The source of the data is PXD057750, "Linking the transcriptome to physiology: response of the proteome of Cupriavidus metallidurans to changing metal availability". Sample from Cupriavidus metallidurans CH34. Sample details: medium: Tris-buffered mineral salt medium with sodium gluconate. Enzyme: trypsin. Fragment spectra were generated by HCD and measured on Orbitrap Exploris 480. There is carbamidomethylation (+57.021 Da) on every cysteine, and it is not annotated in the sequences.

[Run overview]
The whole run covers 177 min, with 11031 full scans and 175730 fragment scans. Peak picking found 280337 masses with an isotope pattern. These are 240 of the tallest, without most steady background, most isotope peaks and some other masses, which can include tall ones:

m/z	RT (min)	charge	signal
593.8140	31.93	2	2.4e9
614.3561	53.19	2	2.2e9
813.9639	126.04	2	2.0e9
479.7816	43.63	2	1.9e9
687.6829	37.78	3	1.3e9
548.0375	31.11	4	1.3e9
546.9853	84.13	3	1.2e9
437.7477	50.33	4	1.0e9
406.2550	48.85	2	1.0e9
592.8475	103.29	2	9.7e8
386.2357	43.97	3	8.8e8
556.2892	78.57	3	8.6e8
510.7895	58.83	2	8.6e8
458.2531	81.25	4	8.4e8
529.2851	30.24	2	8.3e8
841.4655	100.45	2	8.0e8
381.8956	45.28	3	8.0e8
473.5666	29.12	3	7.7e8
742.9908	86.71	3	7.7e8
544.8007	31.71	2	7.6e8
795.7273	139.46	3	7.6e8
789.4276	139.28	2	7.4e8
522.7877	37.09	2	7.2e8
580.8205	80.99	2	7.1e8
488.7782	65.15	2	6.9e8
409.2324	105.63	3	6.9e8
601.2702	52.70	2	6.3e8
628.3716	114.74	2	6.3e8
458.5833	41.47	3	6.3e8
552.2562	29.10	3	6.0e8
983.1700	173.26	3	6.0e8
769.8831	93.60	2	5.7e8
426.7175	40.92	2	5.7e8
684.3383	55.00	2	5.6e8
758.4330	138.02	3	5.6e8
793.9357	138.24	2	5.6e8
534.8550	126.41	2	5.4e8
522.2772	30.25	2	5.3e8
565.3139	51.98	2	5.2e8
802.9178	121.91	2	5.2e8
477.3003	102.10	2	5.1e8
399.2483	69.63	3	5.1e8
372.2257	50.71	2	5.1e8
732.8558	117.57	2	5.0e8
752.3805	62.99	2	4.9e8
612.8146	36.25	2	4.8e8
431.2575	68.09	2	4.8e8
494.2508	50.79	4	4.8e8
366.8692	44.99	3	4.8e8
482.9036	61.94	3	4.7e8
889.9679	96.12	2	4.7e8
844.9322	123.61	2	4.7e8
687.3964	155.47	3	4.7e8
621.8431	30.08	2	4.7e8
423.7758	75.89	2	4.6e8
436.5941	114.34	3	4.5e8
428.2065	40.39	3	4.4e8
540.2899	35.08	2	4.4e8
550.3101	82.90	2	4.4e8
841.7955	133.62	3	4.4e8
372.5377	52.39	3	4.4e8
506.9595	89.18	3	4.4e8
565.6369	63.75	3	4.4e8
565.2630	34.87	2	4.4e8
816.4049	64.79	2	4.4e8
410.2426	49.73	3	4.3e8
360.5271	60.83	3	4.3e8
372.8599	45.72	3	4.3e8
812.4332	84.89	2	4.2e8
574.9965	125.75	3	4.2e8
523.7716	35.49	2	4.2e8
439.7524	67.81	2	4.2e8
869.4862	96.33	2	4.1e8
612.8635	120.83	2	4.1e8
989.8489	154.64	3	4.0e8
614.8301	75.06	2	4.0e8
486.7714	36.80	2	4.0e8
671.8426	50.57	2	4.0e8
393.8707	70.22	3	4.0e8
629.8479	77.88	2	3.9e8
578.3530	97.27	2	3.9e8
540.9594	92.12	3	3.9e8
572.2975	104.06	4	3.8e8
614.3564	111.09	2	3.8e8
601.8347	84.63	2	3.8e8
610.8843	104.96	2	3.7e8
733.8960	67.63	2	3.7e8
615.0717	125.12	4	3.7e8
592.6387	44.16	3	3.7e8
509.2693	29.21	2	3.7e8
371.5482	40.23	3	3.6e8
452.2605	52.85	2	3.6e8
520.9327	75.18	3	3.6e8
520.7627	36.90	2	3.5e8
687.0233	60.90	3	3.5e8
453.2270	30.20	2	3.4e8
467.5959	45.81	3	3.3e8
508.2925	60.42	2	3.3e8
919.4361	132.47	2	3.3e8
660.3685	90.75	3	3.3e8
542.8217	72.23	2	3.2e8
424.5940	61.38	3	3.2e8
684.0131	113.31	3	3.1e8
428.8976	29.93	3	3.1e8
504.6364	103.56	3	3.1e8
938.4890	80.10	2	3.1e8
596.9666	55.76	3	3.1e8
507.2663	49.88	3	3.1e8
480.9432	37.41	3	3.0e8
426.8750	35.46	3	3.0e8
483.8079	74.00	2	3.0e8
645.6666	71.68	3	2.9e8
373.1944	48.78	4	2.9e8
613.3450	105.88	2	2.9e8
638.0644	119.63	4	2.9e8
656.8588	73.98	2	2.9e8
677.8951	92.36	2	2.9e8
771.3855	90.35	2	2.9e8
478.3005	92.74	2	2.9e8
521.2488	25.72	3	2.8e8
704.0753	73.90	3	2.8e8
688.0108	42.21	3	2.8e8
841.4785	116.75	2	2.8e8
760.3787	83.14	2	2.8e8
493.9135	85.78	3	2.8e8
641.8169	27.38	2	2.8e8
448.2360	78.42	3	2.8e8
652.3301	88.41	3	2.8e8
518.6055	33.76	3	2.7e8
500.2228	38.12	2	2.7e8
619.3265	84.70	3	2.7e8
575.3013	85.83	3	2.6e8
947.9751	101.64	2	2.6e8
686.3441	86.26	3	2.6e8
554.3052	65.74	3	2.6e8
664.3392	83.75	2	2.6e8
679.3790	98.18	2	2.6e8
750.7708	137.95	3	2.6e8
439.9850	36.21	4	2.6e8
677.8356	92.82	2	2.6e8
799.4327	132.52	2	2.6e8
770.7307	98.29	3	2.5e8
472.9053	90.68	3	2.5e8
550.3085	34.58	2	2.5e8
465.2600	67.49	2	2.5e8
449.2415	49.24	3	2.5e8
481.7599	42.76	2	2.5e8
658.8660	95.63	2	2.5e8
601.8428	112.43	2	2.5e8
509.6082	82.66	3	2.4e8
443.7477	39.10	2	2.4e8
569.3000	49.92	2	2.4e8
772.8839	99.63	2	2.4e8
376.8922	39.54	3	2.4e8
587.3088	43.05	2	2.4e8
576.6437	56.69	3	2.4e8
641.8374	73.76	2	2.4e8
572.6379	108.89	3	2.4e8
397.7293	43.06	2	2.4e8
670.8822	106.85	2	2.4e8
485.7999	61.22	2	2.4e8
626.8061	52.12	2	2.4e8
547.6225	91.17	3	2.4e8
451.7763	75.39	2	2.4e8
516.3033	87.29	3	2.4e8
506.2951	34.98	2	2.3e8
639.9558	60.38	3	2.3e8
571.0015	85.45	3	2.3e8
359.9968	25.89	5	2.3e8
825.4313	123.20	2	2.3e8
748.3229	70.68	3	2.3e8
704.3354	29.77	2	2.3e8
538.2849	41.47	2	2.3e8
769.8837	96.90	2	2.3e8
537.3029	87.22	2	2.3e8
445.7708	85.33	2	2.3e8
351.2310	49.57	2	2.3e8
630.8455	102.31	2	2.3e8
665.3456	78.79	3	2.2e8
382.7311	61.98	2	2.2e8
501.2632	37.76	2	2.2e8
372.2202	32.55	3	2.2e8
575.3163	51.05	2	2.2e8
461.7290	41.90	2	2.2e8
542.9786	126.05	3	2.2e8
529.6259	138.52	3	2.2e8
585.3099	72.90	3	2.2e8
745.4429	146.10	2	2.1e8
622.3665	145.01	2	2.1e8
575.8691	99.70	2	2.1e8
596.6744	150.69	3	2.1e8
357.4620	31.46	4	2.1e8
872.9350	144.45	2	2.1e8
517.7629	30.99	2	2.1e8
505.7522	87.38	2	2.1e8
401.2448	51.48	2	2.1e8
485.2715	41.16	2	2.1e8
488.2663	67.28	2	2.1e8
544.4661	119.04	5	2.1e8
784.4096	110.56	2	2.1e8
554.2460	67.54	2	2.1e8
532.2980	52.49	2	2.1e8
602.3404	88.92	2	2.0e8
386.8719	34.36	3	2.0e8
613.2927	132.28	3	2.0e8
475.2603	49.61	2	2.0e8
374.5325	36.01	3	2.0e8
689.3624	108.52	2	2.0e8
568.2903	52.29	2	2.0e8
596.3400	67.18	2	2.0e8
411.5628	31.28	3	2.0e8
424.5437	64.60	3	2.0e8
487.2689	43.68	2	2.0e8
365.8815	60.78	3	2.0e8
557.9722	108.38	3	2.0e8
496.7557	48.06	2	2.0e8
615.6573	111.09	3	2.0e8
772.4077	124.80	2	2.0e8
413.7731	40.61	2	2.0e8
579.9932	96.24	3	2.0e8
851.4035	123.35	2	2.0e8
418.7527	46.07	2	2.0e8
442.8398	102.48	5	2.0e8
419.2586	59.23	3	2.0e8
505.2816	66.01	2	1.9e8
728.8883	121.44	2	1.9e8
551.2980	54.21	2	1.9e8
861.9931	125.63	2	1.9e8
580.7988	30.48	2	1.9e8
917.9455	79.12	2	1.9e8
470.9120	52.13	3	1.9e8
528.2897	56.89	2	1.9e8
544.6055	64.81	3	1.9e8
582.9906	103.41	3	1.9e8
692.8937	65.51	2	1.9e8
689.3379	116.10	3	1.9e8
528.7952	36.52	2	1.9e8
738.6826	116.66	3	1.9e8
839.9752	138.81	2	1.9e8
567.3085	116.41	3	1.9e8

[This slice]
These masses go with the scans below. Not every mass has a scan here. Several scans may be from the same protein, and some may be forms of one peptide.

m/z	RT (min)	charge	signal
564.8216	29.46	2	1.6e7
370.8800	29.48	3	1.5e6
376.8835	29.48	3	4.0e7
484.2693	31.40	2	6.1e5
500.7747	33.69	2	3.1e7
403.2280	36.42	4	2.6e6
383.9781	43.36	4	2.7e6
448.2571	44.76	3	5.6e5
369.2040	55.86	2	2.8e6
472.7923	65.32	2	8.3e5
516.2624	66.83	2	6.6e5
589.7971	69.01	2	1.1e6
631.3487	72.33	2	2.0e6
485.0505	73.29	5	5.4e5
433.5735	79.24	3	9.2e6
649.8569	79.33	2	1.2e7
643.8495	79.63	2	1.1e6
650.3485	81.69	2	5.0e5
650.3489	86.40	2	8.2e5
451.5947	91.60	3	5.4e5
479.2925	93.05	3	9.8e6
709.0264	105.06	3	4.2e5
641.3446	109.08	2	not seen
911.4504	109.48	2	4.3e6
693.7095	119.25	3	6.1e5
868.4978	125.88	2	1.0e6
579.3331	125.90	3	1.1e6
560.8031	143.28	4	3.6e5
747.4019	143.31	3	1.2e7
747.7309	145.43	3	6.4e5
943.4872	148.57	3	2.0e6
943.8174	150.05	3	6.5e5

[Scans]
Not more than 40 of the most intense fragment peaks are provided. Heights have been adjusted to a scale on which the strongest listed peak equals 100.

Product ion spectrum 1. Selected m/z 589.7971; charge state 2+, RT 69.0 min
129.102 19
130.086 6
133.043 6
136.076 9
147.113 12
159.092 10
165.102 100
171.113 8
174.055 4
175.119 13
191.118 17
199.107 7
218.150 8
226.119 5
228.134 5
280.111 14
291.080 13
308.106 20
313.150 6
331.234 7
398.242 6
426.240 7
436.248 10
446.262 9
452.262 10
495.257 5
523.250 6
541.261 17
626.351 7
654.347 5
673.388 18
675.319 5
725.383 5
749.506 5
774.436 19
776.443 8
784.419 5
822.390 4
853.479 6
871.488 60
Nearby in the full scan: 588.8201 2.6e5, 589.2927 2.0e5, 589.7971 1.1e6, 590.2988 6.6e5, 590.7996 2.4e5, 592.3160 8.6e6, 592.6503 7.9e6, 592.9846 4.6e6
Fragment assignments: 129.10 y1-H2O | 130.09 y1-NH3 | 133.04 imm(C(cam)) | 147.11 y1 | 218.15 y2 | 228.13 int(GGI) | 280.11 a2 | 308.11 b2 | 313.15 int(PTGG) | 331.23 y3 | 436.25 y9^2 | 446.26 y4 | 541.26 int(PTGGID) | 673.39 y7 | 774.44 y8 | 853.48 y9-H2O | 871.49 y9
Peptide call: FCPTGGIDLAK, 99%
From: 2-dehydro-3-deoxy-phosphogluconate aldolase (eda, Q1LDZ6)

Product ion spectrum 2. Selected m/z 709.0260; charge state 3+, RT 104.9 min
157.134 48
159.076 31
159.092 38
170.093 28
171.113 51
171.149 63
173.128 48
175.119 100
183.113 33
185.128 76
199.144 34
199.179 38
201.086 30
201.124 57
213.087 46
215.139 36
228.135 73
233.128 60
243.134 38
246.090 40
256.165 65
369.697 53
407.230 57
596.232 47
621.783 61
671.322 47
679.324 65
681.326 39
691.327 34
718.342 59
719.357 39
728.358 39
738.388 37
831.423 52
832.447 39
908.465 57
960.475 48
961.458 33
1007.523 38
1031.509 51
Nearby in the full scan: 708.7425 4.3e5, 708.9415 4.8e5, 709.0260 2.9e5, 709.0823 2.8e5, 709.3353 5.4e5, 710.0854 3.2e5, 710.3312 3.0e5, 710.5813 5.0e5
Fragment assignments: 171.15 a2 | 175.12 y1 | 199.14 b2 | 228.14 int(VGA) | 256.17 b3 | 679.32 y5 | 908.47 y7
Peptide call: VVGLEVGADDYVTKPFEMR, 90%
From: DNA-binding response regulator in two-component regulatory system with EnvZ (ompR, Q1LHM7)

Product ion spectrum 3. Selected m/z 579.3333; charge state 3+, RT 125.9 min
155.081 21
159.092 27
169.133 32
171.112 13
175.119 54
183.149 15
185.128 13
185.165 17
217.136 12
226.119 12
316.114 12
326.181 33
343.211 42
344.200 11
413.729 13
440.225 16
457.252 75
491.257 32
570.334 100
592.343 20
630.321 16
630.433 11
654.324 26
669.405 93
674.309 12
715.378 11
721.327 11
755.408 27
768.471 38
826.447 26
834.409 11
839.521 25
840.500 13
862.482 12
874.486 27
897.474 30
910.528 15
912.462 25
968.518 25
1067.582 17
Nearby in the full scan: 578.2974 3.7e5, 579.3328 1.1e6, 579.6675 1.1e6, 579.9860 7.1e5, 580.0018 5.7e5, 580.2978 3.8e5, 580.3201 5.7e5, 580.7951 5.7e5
Fragment assignments: 155.08 b2 | 171.11 int(AV) | 175.12 y1 | 185.13 int(LA) | 226.12 int(AGP) | 326.18 y3-NH3 | 343.21 y3 | 440.23 y4-NH3 | 457.25 y4 | 570.33 y5 | 592.34 b7 | 669.41 y6 | 755.41 b8 | 768.47 y7 | 826.45 b9 | 897.47 b10 | 968.52 b11 | 1067.58 b12
Peptide call: GPLAGPVYAAAVVLNPAR, 99%
From: Ribonuclease HII (rnhB, Q1LNE4)

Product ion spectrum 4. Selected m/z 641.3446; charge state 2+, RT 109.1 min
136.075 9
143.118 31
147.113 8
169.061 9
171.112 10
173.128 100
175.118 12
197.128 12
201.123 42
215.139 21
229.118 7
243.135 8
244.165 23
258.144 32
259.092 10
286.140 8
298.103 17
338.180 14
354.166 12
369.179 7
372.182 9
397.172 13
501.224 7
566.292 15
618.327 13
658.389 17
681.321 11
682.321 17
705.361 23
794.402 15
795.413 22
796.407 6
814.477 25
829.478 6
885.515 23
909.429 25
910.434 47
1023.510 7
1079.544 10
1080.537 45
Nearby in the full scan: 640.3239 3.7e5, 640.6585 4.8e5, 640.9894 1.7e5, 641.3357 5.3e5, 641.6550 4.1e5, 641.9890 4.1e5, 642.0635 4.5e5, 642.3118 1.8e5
Fragment assignments: 169.06 b2 | 175.12 y1 | 298.10 b3 | 369.18 a4 | 397.17 b4 | 658.39 y5 | 814.48 y7 | 885.52 y8
Peptide call: AN(-nh3)EVAGVIEQIR, 70%
From: H-NS histon-like DNA-binding protein (Rmet_4935, Q1LDH9), if the peptide is right

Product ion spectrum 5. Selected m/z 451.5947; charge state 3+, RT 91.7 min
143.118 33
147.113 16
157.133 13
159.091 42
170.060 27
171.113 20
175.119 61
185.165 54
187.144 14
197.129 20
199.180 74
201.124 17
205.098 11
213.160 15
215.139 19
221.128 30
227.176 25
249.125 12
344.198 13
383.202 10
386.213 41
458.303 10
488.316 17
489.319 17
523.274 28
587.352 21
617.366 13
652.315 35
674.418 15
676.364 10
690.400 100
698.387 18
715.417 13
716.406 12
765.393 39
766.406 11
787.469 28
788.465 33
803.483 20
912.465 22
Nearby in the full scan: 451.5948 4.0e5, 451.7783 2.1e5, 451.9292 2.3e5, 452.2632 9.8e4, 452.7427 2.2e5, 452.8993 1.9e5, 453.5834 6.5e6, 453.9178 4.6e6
Fragment assignments: 175.12 y1 | 199.18 a2 | 227.18 b2 | 383.20 y6^2 | 386.21 y3 | 523.27 y4 | 652.32 y5 | 765.39 y6 | 912.47 y7
Peptide call: LLLTFIEHPNR, 99%
From: DNA-binding response regulator in two-component regulatory system with EnvZ (ompR, Q1LHM7)

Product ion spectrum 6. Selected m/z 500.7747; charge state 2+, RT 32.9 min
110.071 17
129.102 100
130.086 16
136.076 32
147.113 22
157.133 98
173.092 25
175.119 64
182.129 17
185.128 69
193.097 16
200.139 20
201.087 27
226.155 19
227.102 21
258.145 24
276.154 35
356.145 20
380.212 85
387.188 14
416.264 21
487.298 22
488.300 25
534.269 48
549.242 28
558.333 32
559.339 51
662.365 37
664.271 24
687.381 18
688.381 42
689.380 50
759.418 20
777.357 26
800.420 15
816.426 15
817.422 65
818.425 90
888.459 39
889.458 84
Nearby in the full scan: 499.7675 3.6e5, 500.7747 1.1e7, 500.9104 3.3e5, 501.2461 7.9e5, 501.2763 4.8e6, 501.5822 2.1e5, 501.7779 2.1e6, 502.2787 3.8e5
Fragment assignments: 157.13 a2 | 175.12 y1 | 185.13 b2 | 416.26 y3 | 487.30 y4 | 558.33 y5 | 687.38 y6 | 816.43 y7
Peptide call: LAEEAAQLR, 99%
From: 2-dehydro-3-deoxy-phosphogluconate aldolase (eda, Q1LDZ6)

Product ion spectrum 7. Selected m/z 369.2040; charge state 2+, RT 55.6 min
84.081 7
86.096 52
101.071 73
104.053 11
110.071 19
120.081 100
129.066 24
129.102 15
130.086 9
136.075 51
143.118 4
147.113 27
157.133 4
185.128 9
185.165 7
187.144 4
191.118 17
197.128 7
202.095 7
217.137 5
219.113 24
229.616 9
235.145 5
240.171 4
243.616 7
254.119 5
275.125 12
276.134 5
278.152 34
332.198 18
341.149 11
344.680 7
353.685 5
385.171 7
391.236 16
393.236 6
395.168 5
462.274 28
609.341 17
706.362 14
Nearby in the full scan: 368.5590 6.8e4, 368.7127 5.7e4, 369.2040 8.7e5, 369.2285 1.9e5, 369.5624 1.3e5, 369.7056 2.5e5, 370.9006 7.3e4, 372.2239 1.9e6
Fragment assignments: 84.08 imm(K-NH3) | 86.10 imm(L/I) | 101.07 a2 | 104.05 imm(M) | 120.08 imm(F) | 129.07 b2 | 129.10 y1-H2O | 130.09 y1-NH3 | 147.11 y1 | 157.13 int(AL-CO) | 185.13 int(AL) | 191.12 int(AF-CO) | 219.11 int(AF) | 276.13 b3 | 278.15 y2 | 332.20 int(FAL) | 391.24 y3 | 462.27 y4 | 609.34 y5
Peptide call: GAFALMK, 99%
From: Short-chain dehydrogenase/reductase SDR putative 3-oxoacyl-(Acyl-carrier-protein) reductase (Rmet_5601, Q1LBL6)

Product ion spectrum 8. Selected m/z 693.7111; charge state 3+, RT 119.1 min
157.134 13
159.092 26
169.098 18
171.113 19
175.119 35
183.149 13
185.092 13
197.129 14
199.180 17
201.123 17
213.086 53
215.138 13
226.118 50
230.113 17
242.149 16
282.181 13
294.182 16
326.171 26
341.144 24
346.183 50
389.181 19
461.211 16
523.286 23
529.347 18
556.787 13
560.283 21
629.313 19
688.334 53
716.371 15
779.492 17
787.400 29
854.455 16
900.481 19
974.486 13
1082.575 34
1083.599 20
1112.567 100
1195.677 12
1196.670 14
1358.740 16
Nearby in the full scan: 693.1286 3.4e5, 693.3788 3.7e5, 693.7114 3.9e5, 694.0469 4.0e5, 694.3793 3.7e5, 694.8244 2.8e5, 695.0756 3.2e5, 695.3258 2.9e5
Fragment assignments: 171.11 b2 | 175.12 y1 | 230.11 int(AAS) | 242.15 int(GLA) | 326.17 int(IPD) | 346.18 y3 | 461.21 y4 | 523.29 b6-NH3 | 556.79 y10^2 | 560.28 y5 | 688.33 y6 | 787.40 y7 | 900.48 y8 | 1112.57 y10
Peptide call: AVQGLAASGVIPDLVQVDGNR, 90%
From: Ribonuclease HII (rnhB, Q1LNE4)

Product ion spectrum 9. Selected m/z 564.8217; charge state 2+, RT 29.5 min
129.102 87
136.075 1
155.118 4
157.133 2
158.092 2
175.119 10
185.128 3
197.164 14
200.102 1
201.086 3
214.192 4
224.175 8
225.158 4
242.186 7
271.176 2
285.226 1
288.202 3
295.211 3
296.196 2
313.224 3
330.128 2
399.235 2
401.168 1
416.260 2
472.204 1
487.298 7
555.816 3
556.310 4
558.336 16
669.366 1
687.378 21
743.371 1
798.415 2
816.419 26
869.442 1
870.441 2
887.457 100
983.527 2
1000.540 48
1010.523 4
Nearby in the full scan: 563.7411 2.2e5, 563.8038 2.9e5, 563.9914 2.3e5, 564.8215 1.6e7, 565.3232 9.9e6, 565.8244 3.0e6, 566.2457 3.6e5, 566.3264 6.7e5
Against scan 6, this peptide measures about 128.09 Da heavier. Shared peaks include that scan's y1, y3, y4, y5, y6 and y7. Shifted by that mass: scan 6's b2 to 313.22 (b3 here).
Fragment assignments: 157.13 int(LA-CO) | 158.09 y1-NH3 | 175.12 y1 | 185.13 int(LA) | 200.10 int(AQ) | 201.09 int(AE) | 214.19 a2 | 224.18 b2-H2O | 225.16 b2-NH3 | 242.19 b2 | 271.18 y2-NH3 | 285.23 a3 | 288.20 y2 | 295.21 b3-H2O | 296.20 b3-NH3 | 313.22 b3 | 330.13 int(AEE) | 399.24 y3-NH3 | 401.17 int(AEEA) | 416.26 y3 | 487.30 y4 | 555.82 p-H2O^2 | 556.31 p-NH3^2 | 558.34 y5 | 669.37 y6-H2O | 687.38 y6 | 798.42 y7-H2O | 816.42 y7 | 869.44 y8-H2O | 887.46 y8 | 1000.54 y9
Peptide call: KLAEEAAQLR, 99%
From: 2-dehydro-3-deoxy-phosphogluconate aldolase (eda, Q1LDZ6)

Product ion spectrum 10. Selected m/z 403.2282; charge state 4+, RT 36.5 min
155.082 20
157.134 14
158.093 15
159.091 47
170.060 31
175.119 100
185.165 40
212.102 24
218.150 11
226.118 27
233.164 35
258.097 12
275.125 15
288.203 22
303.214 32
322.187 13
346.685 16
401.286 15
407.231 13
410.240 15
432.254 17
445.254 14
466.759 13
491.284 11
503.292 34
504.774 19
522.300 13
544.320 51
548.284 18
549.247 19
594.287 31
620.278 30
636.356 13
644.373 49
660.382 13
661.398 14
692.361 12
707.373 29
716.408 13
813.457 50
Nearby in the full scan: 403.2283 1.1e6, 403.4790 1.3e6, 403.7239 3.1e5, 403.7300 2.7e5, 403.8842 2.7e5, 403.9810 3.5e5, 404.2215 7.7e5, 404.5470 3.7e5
Fragment assignments: none
Peptide call: unassigned

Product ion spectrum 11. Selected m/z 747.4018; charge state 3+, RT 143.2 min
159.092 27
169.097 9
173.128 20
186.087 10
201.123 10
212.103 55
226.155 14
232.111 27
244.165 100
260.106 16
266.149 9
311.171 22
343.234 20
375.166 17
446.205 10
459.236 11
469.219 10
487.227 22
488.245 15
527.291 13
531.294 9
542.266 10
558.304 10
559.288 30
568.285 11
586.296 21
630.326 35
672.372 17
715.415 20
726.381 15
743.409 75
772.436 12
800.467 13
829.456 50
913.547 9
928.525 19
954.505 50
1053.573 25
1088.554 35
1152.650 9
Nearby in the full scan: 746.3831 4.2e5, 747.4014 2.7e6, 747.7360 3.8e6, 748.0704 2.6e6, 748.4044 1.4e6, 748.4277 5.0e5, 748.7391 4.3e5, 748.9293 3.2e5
Fragment assignments: 159.09 imm(W) | 169.10 b2 | 212.10 int(PN) | 226.16 y2-H2O | 232.11 int(VC-CO) | 244.17 y2 | 260.11 int(VC) | 311.17 int(PNV) | 343.23 y3 | 375.17 int(PNY) | 446.21 b4 | 531.29 a5 | 542.27 b5-NH3 | 559.29 b5 | 630.33 b6 | 672.37 int(PNYLAL) | 715.42 y6 | 726.38 b7-NH3 | 743.41 b7 | 772.44 y7 | 829.46 y8 | 928.53 y9 | 954.51 b9 | 1053.57 b10 | 1088.55 y10 | 1152.65 b11
Peptide call: APNYLALPNVVCVGGSWVVPK, 99%
From: 2-dehydro-3-deoxy-phosphogluconate aldolase (eda, Q1LDZ6)

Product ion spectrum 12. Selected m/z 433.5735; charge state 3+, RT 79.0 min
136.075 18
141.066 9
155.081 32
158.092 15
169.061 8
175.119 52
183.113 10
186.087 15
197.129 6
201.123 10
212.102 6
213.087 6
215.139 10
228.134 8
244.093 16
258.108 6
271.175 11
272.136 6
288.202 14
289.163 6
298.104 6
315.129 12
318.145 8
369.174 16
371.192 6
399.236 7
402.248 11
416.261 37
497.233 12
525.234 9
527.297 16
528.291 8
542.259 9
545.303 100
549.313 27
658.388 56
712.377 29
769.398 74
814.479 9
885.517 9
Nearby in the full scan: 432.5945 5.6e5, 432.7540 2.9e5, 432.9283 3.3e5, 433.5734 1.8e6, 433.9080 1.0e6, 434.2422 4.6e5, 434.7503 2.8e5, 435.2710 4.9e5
Fragment assignments: 158.09 a2 | 169.06 b2-NH3 | 175.12 y1 | 186.09 b2 | 228.13 int(VAG) | 244.09 int(NE) | 258.11 int(EQ) | 271.18 y2-NH3 | 288.20 y2 | 298.10 b3-NH3 | 315.13 b3 | 371.19 int(IEQ) | 399.24 y3-NH3 | 416.26 y3 | 525.23 b6-NH3 | 527.30 y4-H2O | 542.26 b6 | 545.30 y4 | 658.39 y5 | 814.48 y7 | 885.52 y8
Peptide call: ANEVAGVIEQIR, 99%
From: H-NS histon-like DNA-binding protein (Rmet_4935, Q1LDH9)

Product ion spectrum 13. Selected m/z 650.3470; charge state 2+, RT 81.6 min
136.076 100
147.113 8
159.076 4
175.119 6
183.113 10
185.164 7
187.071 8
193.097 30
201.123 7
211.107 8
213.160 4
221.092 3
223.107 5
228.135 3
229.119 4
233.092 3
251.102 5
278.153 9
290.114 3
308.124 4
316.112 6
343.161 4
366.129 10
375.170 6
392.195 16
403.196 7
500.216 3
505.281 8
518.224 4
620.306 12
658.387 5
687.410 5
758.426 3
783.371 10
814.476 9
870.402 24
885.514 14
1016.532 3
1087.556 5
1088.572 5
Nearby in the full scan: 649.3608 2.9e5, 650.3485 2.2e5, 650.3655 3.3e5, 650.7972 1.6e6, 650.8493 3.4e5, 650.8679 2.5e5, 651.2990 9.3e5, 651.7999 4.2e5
Relative to scan 12, the neutral mass is about 0.98 Da heavier. The peaks in common include scan 12's y1, y5, y7 and y8. Shifted by that mass: that scan's b2 to 187.07, b3 to 316.11.
Fragment assignments: 159.08 a2 | 175.12 y1 | 187.07 b2 | 316.11 b3 | 658.39 y5 | 814.48 y7 | 885.51 y8
Peptide call: AN(deam)EVAGVIEQIR, 85%
From: H-NS histon-like DNA-binding protein (Rmet_4935, Q1LDH9)

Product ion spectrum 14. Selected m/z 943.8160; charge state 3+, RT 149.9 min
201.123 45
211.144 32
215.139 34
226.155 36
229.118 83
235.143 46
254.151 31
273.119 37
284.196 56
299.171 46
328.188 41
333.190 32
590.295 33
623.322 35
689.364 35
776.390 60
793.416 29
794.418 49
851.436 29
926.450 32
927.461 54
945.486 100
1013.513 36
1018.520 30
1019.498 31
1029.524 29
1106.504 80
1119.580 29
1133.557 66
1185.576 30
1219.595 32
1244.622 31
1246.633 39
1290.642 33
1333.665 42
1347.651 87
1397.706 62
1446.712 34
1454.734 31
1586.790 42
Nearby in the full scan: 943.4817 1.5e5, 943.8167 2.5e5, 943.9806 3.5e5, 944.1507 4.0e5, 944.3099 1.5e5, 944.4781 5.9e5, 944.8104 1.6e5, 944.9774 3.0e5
Fragment assignments: 201.12 a2 | 229.12 b2 | 254.15 int(PGV) | 299.17 int(INA) | 328.19 b3 | 333.19 y2 | 590.30 y4 | 689.36 y5 | 776.39 y6 | 927.46 b9-H2O | 1018.52 y8 | 1133.56 y9 | 1246.63 y10 | 1333.67 y11 | 1397.71 b14 | 1586.79 y14
Peptide call: LDVLFN(deam)NAGINAPGVSIDELSVEQWK, 30% / LDVLFNN(deam)AGINAPGVSIDELSVEQWK, 30% / LDVLFNNAGIN(deam)APGVSIDELSVEQWK, 25%
From: Short-chain dehydrogenase/reductase SDR putative 3-oxoacyl-(Acyl-carrier-protein) reductase (Rmet_5601, Q1LBL6)

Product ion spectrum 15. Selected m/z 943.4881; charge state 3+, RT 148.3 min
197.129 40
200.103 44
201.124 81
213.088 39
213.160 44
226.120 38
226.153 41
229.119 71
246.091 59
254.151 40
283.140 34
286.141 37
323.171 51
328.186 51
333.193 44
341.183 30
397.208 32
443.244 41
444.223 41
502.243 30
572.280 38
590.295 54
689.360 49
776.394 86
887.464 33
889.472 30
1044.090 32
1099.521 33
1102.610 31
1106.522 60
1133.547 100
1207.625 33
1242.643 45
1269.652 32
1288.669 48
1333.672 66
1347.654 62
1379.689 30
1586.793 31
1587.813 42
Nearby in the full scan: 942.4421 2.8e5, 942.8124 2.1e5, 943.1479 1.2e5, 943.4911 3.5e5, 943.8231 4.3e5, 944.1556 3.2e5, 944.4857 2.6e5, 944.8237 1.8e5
Fragment assignments: 201.12 a2 | 213.16 int(VL) | 226.12 int(APG) | 229.12 b2 | 254.15 int(PGV) | 283.14 int(NAP) | 328.19 b3 | 333.19 y2 | 341.18 int(PGVS) | 444.22 y3-NH3 | 572.28 y4-H2O | 590.30 y4 | 689.36 y5 | 776.39 y6 | 887.46 b8 | 889.47 y7 | 1133.55 y9 | 1242.64 b12 | 1333.67 y11 | 1379.69 b14-NH3 | 1586.79 y14
Peptide call: LDVLFNNAGINAPGVSIDELSVEQWK, 90%
From: Short-chain dehydrogenase/reductase SDR putative 3-oxoacyl-(Acyl-carrier-protein) reductase (Rmet_5601, Q1LBL6)

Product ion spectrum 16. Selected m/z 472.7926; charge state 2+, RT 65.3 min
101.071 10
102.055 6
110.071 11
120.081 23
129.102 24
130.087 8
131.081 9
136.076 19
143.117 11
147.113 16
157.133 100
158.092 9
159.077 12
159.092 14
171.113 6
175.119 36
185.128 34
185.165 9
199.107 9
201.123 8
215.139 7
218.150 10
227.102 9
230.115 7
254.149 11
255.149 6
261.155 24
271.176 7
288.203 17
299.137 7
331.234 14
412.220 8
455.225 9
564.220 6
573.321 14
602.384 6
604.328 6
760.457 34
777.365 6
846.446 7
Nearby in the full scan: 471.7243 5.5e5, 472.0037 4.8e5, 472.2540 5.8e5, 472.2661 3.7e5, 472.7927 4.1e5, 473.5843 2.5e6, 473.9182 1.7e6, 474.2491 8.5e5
Fragment assignments: 129.10 y1-H2O | 130.09 y1-NH3 | 131.08 int(SA-CO) | 147.11 y1 | 157.13 a2 | 159.08 int(SA) | 185.13 b2 | 201.12 y2-NH3 | 218.15 y2 | 230.12 int(SAA) | 254.15 b3-H2O | 331.23 y3 | 602.38 y6 | 760.46 y8
Peptide call: AISAASILAK, 90%
From: Ribonuclease HII (rnhB, Q1LNE4)

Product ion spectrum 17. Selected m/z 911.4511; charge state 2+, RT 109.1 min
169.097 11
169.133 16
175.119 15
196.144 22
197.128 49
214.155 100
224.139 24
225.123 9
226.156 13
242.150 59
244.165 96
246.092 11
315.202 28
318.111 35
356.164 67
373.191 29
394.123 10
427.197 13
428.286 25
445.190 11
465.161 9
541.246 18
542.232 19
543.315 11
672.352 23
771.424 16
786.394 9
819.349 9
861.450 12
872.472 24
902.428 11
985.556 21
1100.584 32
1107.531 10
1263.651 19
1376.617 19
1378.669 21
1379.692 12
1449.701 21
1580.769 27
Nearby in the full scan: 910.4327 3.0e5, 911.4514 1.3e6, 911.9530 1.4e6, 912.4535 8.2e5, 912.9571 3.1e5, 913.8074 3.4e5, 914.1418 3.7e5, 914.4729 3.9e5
Fragment assignments: 169.10 int(AP) | 214.16 a2 | 224.14 b2-H2O | 225.12 b2-NH3 | 226.16 y2-H2O | 242.15 b2 | 244.17 y2 | 315.20 y3 | 318.11 int(MAD) | 356.16 b3-NH3 | 373.19 b3 | 394.12 int(DYD) | 427.20 b4-NH3 | 428.29 y4 | 445.19 int(TVED) | 465.16 int(ADYD) | 541.25 b5-H2O | 542.23 b5-NH3 | 543.32 y5 | 672.35 y6 | 771.42 y7 | 872.47 y8 | 985.56 y9 | 1100.58 y10 | 1263.65 y11 | 1376.62 b12-H2O | 1378.67 y12 | 1449.70 y13 | 1580.77 y14
Peptide call: QLMADYDLTVEDIAPK, 99%
From: H-NS histon-like DNA-binding protein (Rmet_4935, Q1LDH9)

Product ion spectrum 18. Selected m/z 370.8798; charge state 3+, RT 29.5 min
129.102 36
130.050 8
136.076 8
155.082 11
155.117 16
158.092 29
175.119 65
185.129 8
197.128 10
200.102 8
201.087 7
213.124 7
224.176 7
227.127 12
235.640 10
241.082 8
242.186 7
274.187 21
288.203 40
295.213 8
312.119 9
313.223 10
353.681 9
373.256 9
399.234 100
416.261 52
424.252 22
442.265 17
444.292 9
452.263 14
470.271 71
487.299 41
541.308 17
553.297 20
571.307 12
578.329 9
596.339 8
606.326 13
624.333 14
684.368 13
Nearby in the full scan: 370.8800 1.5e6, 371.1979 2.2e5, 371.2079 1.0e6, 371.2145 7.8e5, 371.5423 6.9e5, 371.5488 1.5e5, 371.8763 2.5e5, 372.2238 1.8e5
Against scan 9, the neutral mass is about 18.01 Da lighter. The peaks in common include scan 9's b2, b3, y1, y2, y3 and y4.
Fragment assignments: 158.09 y1-NH3 | 175.12 y1 | 185.13 int(LA) | 200.10 int(AQ) | 201.09 int(AE) | 213.12 b4-NH3^2 | 224.18 b2-H2O | 235.64 y4-NH3^2 | 241.08 int(EE(-h2o)) | 242.19 b2 | 288.20 y2 | 295.21 b3-H2O | 312.12 int(AEE(-h2o)) | 313.22 b3 | 399.23 y3-NH3 | 416.26 y3 | 424.25 b4-H2O | 442.27 b4 | 470.27 y4-NH3 | 487.30 y4 | 541.31 y5-NH3 | 553.30 b5 | 596.34 a6 | 606.33 b6-H2O | 624.33 b6
Peptide call: KLAEE(-h2o)AAQLR, 65% / KLAE(-h2o)EAAQLR, 20%
From: 2-dehydro-3-deoxy-phosphogluconate aldolase (eda, Q1LDZ6)

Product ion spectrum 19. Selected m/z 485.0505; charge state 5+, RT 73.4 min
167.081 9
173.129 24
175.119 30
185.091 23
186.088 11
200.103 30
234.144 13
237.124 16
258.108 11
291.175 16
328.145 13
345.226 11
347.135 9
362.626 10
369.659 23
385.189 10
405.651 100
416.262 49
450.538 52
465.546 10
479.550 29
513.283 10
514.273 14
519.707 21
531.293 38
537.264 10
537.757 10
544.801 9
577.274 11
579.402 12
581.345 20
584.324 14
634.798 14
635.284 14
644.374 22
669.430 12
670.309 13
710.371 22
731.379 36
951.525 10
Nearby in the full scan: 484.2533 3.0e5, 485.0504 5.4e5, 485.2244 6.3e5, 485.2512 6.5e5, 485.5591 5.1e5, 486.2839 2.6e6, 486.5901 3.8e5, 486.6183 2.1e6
Fragment assignments: none
Peptide call: no confident match

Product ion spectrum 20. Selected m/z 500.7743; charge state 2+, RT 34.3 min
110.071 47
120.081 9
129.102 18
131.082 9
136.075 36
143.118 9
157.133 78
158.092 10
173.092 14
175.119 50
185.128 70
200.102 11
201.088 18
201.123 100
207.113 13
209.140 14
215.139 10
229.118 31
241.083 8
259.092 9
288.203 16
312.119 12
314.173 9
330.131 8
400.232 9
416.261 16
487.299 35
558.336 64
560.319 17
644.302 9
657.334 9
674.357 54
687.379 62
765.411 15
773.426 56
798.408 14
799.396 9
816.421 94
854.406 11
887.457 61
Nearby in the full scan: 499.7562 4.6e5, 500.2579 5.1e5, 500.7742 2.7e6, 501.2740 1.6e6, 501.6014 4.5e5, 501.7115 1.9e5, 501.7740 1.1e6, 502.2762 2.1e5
The same precursor as scan 6. Recurring here: scan 6's b2, y1, y3, y4, y5, y6 and y7.
Fragment assignments: 157.13 a2 | 158.09 y1-NH3 | 173.09 int(AE-CO) | 175.12 y1 | 185.13 b2 | 200.10 int(AQ) | 201.09 int(AE) | 241.08 int(EE-H2O) | 259.09 int(EE) | 288.20 y2 | 312.12 int(AEE-H2O) | 314.17 b3 | 330.13 int(AEE) | 416.26 y3 | 487.30 y4 | 558.34 y5 | 687.38 y6 | 798.41 y7-H2O | 799.40 y7-NH3 | 816.42 y7 | 887.46 y8
Peptide call: LAEEAAQLR, 99%
From: 2-dehydro-3-deoxy-phosphogluconate aldolase (eda, Q1LDZ6)

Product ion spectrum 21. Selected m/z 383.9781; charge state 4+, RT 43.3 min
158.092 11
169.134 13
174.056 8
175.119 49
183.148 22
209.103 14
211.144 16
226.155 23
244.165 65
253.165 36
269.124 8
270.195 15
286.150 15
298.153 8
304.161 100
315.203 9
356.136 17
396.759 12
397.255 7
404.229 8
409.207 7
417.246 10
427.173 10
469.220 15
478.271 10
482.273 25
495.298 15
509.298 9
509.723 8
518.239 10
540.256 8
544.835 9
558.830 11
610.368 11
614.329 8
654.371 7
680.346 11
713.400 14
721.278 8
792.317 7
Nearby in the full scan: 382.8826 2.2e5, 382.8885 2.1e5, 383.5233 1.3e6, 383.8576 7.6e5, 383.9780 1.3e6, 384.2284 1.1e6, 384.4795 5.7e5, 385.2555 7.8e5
Fragment assignments: 158.09 y1-NH3 | 175.12 y1 | 286.15 y2-H2O | 304.16 y2 | 417.25 y3 | 558.83 b10^2
Peptide call: LHALLALQQQIER, 55%
From: Type VI secretion protein VasK (Rmet_0633, Q1LQQ7), if the peptide is right

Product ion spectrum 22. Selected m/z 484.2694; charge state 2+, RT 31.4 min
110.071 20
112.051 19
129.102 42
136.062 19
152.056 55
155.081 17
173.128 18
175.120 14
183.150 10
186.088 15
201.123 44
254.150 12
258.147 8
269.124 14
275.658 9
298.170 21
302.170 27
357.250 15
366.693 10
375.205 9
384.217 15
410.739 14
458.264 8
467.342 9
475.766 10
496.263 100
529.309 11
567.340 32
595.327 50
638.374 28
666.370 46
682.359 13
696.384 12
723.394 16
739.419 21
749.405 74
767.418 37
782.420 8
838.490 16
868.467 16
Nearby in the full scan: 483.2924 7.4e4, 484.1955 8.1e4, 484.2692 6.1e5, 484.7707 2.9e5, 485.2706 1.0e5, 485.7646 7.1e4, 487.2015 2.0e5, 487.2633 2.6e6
Fragment assignments: 110.07 imm(H) | 173.13 a2 | 175.12 y1 | 201.12 b2 | 258.15 int(IGS) | 302.17 b3 | 375.21 y7-H2O^2 | 384.22 y7^2 | 496.26 y4 | 666.37 y6 | 749.41 y7-H2O | 767.42 y7 | 868.47 y8
Peptide call: VTTIGSPHR, 95%
From: Triacylglycerol lipase (lipA, Q1LGR0)

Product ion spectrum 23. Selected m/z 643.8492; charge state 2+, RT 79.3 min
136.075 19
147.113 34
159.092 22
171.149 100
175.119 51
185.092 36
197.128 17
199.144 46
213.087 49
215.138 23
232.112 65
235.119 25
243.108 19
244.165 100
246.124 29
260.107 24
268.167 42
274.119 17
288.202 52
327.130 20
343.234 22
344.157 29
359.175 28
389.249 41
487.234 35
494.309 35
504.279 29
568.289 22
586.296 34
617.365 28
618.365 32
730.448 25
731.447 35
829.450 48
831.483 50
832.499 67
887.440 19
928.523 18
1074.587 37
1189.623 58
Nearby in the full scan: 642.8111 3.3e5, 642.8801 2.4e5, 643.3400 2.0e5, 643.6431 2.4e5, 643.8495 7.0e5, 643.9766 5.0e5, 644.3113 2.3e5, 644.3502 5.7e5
Against scan 11, the neutral mass is about 953.50 Da lighter. Recurring here: that scan's y2, y3, y8 and y9. Moved by the same mass: that scan's b11 to 199.14 (b2 here).
Fragment assignments: 147.11 y1 | 159.09 imm(W) | 171.15 a2 | 199.14 b2 | 244.17 y2 | 343.23 y3 | 359.18 b3 | 829.45 y8 | 928.52 y9
Peptide call: VVCVGGSWVVPK, 99%
From: 2-dehydro-3-deoxy-phosphogluconate aldolase (eda, Q1LDZ6)

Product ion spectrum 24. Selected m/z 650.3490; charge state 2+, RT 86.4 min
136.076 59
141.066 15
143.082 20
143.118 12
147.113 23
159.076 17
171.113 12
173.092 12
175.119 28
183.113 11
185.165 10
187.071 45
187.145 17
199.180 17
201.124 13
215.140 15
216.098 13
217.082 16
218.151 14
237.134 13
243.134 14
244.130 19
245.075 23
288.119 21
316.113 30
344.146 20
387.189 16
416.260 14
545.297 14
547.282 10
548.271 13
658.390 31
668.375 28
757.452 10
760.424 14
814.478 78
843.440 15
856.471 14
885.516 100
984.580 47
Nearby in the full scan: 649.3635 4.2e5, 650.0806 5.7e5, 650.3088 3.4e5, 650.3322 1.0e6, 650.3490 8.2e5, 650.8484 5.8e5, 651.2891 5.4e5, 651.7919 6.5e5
The same precursor as scan 13, but 5 min later. Recurring here: that scan's b2, b3, y1, y5, y7 and y8.
Fragment assignments: 143.12 int(VA-CO) | 159.08 a2 | 171.11 int(VA) | 175.12 y1 | 187.07 b2 | 215.14 int(IE-CO) | 217.08 int(N(deam)E-CO) | 243.13 int(IE) | 245.08 int(N(deam)E) | 288.12 a3 | 316.11 b3 | 344.15 int(N(deam)EV) | 416.26 y3 | 545.30 y4 | 658.39 y5 | 757.45 y6 | 814.48 y7 | 885.52 y8 | 984.58 y9
Peptide call: AN(deam)EVAGVIEQIR, 98%
From: H-NS histon-like DNA-binding protein (Rmet_4935, Q1LDH9)

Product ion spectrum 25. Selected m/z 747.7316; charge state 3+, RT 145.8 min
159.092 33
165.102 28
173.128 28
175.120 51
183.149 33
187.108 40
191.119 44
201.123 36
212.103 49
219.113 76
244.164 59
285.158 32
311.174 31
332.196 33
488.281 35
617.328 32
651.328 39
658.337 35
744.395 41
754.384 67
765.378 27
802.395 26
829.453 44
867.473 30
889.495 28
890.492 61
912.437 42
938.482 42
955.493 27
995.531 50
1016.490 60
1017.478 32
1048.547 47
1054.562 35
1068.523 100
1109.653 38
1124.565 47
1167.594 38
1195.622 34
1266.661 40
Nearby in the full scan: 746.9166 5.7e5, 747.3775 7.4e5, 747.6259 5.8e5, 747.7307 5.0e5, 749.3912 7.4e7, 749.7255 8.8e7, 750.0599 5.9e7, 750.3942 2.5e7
Fragment assignments: 159.09 imm(W) | 244.16 y2 | 744.40 b7 | 829.45 y8 | 889.50 y17-NH3^2 | 955.49 b9 | 1054.56 b10
Peptide call: APN(deam)YLALPNVVCVGGSWVVPK, 40%
From: 2-dehydro-3-deoxy-phosphogluconate aldolase (eda, Q1LDZ6), if the peptide is right

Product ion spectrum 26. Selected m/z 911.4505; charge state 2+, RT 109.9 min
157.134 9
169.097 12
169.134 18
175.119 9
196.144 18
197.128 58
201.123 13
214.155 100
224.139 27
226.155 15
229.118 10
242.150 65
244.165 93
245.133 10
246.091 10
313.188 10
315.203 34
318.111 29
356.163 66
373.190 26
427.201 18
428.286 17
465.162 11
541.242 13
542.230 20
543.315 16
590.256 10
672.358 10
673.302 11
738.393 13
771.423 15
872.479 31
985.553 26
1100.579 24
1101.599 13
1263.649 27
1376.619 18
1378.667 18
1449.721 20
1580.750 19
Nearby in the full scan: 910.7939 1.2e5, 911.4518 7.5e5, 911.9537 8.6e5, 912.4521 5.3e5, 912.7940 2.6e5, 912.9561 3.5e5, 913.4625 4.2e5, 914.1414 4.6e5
The same precursor as scan 17. The peaks in common include scan 17's y7, y8, y9, y10, y11, y12, y13 and y14.
Fragment assignments: 169.10 int(AP) | 201.12 int(TV) | 214.16 a2 | 224.14 b2-H2O | 226.16 y2-H2O | 229.12 int(DL) | 242.15 b2 | 244.17 y2 | 245.13 int(LM) | 315.20 y3 | 318.11 int(MAD) | 356.16 b3-NH3 | 373.19 b3 | 427.20 b4-NH3 | 428.29 y4 | 465.16 int(ADYD) | 541.24 b5-H2O | 542.23 b5-NH3 | 543.32 y5 | 672.36 y6 | 771.42 y7 | 872.48 y8 | 985.55 y9 | 1100.58 y10 | 1263.65 y11 | 1376.62 b12-H2O | 1378.67 y12 | 1449.72 y13 | 1580.75 y14
Peptide call: QLMADYDLTVEDIAPK, 99%
From: H-NS histon-like DNA-binding protein (Rmet_4935, Q1LDH9)

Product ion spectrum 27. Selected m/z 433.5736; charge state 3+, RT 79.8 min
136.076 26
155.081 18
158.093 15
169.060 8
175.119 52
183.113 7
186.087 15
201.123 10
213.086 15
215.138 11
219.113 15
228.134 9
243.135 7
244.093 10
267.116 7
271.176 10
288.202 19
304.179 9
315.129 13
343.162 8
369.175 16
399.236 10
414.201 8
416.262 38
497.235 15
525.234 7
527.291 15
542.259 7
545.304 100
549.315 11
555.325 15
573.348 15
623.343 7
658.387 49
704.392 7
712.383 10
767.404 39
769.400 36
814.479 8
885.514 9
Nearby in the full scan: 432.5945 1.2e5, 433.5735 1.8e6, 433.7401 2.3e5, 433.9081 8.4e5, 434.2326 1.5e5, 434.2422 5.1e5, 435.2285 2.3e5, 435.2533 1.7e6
Same precursor as scan 12. The peaks in common include scan 12's b6, y1, y2, y3, y4, y5, y7 and y8.
Fragment assignments: 158.09 a2 | 169.06 b2-NH3 | 175.12 y1 | 186.09 b2 | 215.14 int(IE-CO) | 228.13 int(VAG) | 243.14 int(IE) | 244.09 int(NE) | 271.18 y2-NH3 | 288.20 y2 | 315.13 b3 | 343.16 int(NEV) | 399.24 y3-NH3 | 414.20 b4 | 416.26 y3 | 525.23 b6-NH3 | 527.29 y4-H2O | 542.26 b6 | 545.30 y4 | 658.39 y5 | 814.48 y7 | 885.51 y8
Peptide call: ANEVAGVIEQIR, 99%
From: H-NS histon-like DNA-binding protein (Rmet_4935, Q1LDH9)

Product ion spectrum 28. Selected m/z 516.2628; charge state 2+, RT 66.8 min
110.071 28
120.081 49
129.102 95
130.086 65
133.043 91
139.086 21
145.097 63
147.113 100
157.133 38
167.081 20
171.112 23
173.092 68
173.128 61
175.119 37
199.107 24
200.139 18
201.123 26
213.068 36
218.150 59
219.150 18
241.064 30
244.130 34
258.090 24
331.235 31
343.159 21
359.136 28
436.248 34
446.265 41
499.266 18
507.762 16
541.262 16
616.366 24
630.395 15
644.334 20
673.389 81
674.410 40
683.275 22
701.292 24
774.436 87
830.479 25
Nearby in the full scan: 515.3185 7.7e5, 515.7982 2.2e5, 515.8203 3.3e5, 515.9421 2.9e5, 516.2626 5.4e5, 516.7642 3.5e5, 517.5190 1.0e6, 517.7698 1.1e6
Compared with scan 1, this peptide measures about 147.07 Da lighter. Shared peaks include that scan's y1, y2, y3, y4, y7, y8 and y9^2.
Fragment assignments: 129.10 y1-H2O | 130.09 y1-NH3 | 133.04 a1 | 147.11 y1 | 171.11 int(GI) | 199.11 int(PT) | 200.14 y2-H2O | 201.12 y2-NH3 | 218.15 y2 | 219.15 y2 M+1 | 258.09 b2 | 331.24 y3 | 343.16 int(GGID) | 359.14 b3 | 436.25 y9^2 | 446.27 y4 | 541.26 int(PTGGID) | 616.37 y6 | 673.39 y7 | 683.28 b7-H2O | 701.29 b7 | 774.44 y8
Peptide call: CPTGGIDLAK, 99%
From: 2-dehydro-3-deoxy-phosphogluconate aldolase (eda, Q1LDZ6)

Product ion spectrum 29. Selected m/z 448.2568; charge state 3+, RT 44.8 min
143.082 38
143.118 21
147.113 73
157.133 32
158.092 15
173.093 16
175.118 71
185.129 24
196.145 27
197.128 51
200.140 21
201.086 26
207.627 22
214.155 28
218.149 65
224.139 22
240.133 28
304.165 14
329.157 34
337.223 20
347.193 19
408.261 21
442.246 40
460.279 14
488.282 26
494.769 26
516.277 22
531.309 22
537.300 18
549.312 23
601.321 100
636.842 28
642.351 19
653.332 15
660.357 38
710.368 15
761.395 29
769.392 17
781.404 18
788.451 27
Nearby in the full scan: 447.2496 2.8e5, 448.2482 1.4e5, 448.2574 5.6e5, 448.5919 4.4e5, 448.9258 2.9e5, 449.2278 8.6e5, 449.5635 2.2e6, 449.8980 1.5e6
Fragment assignments: 147.11 y1 | 200.14 y2-H2O | 214.16 a2 | 218.15 y2 | 224.14 b2-H2O | 337.22 b3-H2O | 347.19 y3 | 408.26 b4-H2O | 442.25 b8^2 | 460.28 y4 | 494.77 y9^2 | 531.31 y5 | 537.30 b5-H2O | 642.35 y6-H2O | 660.36 y6 | 788.45 y7
Peptide call: QLLAEKEALEAK, 99%
From: H-NS histon-like DNA-binding protein (Rmet_4935, Q1LDH9)

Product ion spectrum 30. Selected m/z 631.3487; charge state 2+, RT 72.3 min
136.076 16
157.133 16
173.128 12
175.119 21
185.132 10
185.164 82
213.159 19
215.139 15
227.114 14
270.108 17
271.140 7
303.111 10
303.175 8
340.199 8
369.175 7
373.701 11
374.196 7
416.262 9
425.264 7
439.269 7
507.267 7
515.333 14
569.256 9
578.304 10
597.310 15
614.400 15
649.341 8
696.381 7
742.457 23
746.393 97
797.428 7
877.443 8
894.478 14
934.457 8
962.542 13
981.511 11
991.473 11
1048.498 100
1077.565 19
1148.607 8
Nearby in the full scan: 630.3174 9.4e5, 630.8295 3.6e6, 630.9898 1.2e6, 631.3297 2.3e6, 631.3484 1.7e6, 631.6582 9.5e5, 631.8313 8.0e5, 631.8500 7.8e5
Fragment assignments: 136.08 imm(Y) | 157.13 a2 | 175.12 y1 | 185.13 b2 | 303.18 y3 | 416.26 y4 | 515.33 y5 | 614.40 y6 | 742.46 y7 | 962.54 y9 | 1077.57 y10 | 1148.61 y11
Peptide call: LADGYQVVLAGR, 99%
From: Short-chain dehydrogenase/reductase SDR putative 3-oxoacyl-(Acyl-carrier-protein) reductase (Rmet_5601, Q1LBL6)

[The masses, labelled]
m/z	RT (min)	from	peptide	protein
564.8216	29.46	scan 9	KLAEEAAQLR	eda
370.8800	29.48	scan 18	KLAEE(-h2o)AAQLR (site uncertain)	eda
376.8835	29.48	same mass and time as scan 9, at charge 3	KLAEEAAQLR	eda
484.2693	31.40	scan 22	VTTIGSPHR	lipA
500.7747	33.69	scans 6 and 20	LAEEAAQLR	eda
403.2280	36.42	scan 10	unknown	-
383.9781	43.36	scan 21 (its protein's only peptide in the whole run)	LHALLALQQQIER (uncertain)	Type VI secretion protein VasK (Q1LQQ7), if the peptide is right (rests on one peptide)
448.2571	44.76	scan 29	QLLAEKEALEAK	H-NS histon-like DNA-binding protein (Q1LDH9)
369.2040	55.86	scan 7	GAFALMK	Short-chain dehydrogenase/reductase SDR putative 3-oxoacyl-(Acyl-carrier-protein) reductase (Q1LBL6)
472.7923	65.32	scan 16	AISAASILAK	rnhB
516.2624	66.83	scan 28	CPTGGIDLAK	eda
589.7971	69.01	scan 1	FCPTGGIDLAK	eda
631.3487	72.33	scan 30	LADGYQVVLAGR	Short-chain dehydrogenase/reductase SDR putative 3-oxoacyl-(Acyl-carrier-protein) reductase (Q1LBL6)
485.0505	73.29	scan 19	unknown	-
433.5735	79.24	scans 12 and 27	ANEVAGVIEQIR	H-NS histon-like DNA-binding protein (Q1LDH9)
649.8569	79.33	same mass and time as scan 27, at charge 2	ANEVAGVIEQIR	H-NS histon-like DNA-binding protein (Q1LDH9)
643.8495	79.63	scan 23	VVCVGGSWVVPK	eda
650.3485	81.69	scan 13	AN(deam)EVAGVIEQIR	H-NS histon-like DNA-binding protein (Q1LDH9)
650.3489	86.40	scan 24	AN(deam)EVAGVIEQIR	H-NS histon-like DNA-binding protein (Q1LDH9)
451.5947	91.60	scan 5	LLLTFIEHPNR	ompR
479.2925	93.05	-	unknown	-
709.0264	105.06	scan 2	VVGLEVGADDYVTKPFEMR	ompR
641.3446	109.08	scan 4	AN(-nh3)EVAGVIEQIR (uncertain)	H-NS histon-like DNA-binding protein (Q1LDH9), if the peptide is right
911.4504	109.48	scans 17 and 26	QLMADYDLTVEDIAPK	H-NS histon-like DNA-binding protein (Q1LDH9)
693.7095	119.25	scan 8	AVQGLAASGVIPDLVQVDGNR	rnhB
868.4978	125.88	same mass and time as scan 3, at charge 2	GPLAGPVYAAAVVLNPAR	rnhB
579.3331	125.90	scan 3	GPLAGPVYAAAVVLNPAR	rnhB
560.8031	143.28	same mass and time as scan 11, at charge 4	APNYLALPNVVCVGGSWVVPK	eda
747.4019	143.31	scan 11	APNYLALPNVVCVGGSWVVPK	eda
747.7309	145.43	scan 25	APN(deam)YLALPNVVCVGGSWVVPK (only a guess)	eda, if the peptide is right
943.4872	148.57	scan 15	LDVLFNNAGINAPGVSIDELSVEQWK	Short-chain dehydrogenase/reductase SDR putative 3-oxoacyl-(Acyl-carrier-protein) reductase (Q1LBL6)
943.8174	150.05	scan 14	LDVLFN(deam)NAGINAPGVSIDELSVEQWK (uncertain)	Short-chain dehydrogenase/reductase SDR putative 3-oxoacyl-(Acyl-carrier-protein) reductase (Q1LBL6)

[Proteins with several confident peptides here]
- Scans 1, 6, 9, 11, 18, 20, 23 and 28: 6 peptides of 2-dehydro-3-deoxy-phosphogluconate aldolase (eda, Q1LDZ6). These scans cover residues 158-189 and 202-211 of its 213 residues. Scan 25 may belong here too.
- Scans 2 and 5: 2 peptides of DNA-binding response regulator in two-component regulatory system with EnvZ (ompR, Q1LHM7). These scans cover residues 113-131 and 191-201 of its 261 residues.
- Scans 3, 8 and 16: 3 peptides of Ribonuclease HII (rnhB, Q1LNE4). These scans cover residues 35-52, 108-128 and 148-157 of its 226 residues.
- Scans 7, 14, 15 and 30: 3 peptides of Short-chain dehydrogenase/reductase SDR putative 3-oxoacyl-(Acyl-carrier-protein) reductase (Rmet_5601, Q1LBL6). These scans cover residues 26-37, 83-108 and 124-130 of its 252 residues.
- Scans 12, 13, 17, 24, 26, 27 and 29: 3 peptides of H-NS histon-like DNA-binding protein (Rmet_4935, Q1LDH9). These scans cover residues 6-17 and 23-50 of its 104 residues. Scan 4 may belong here too.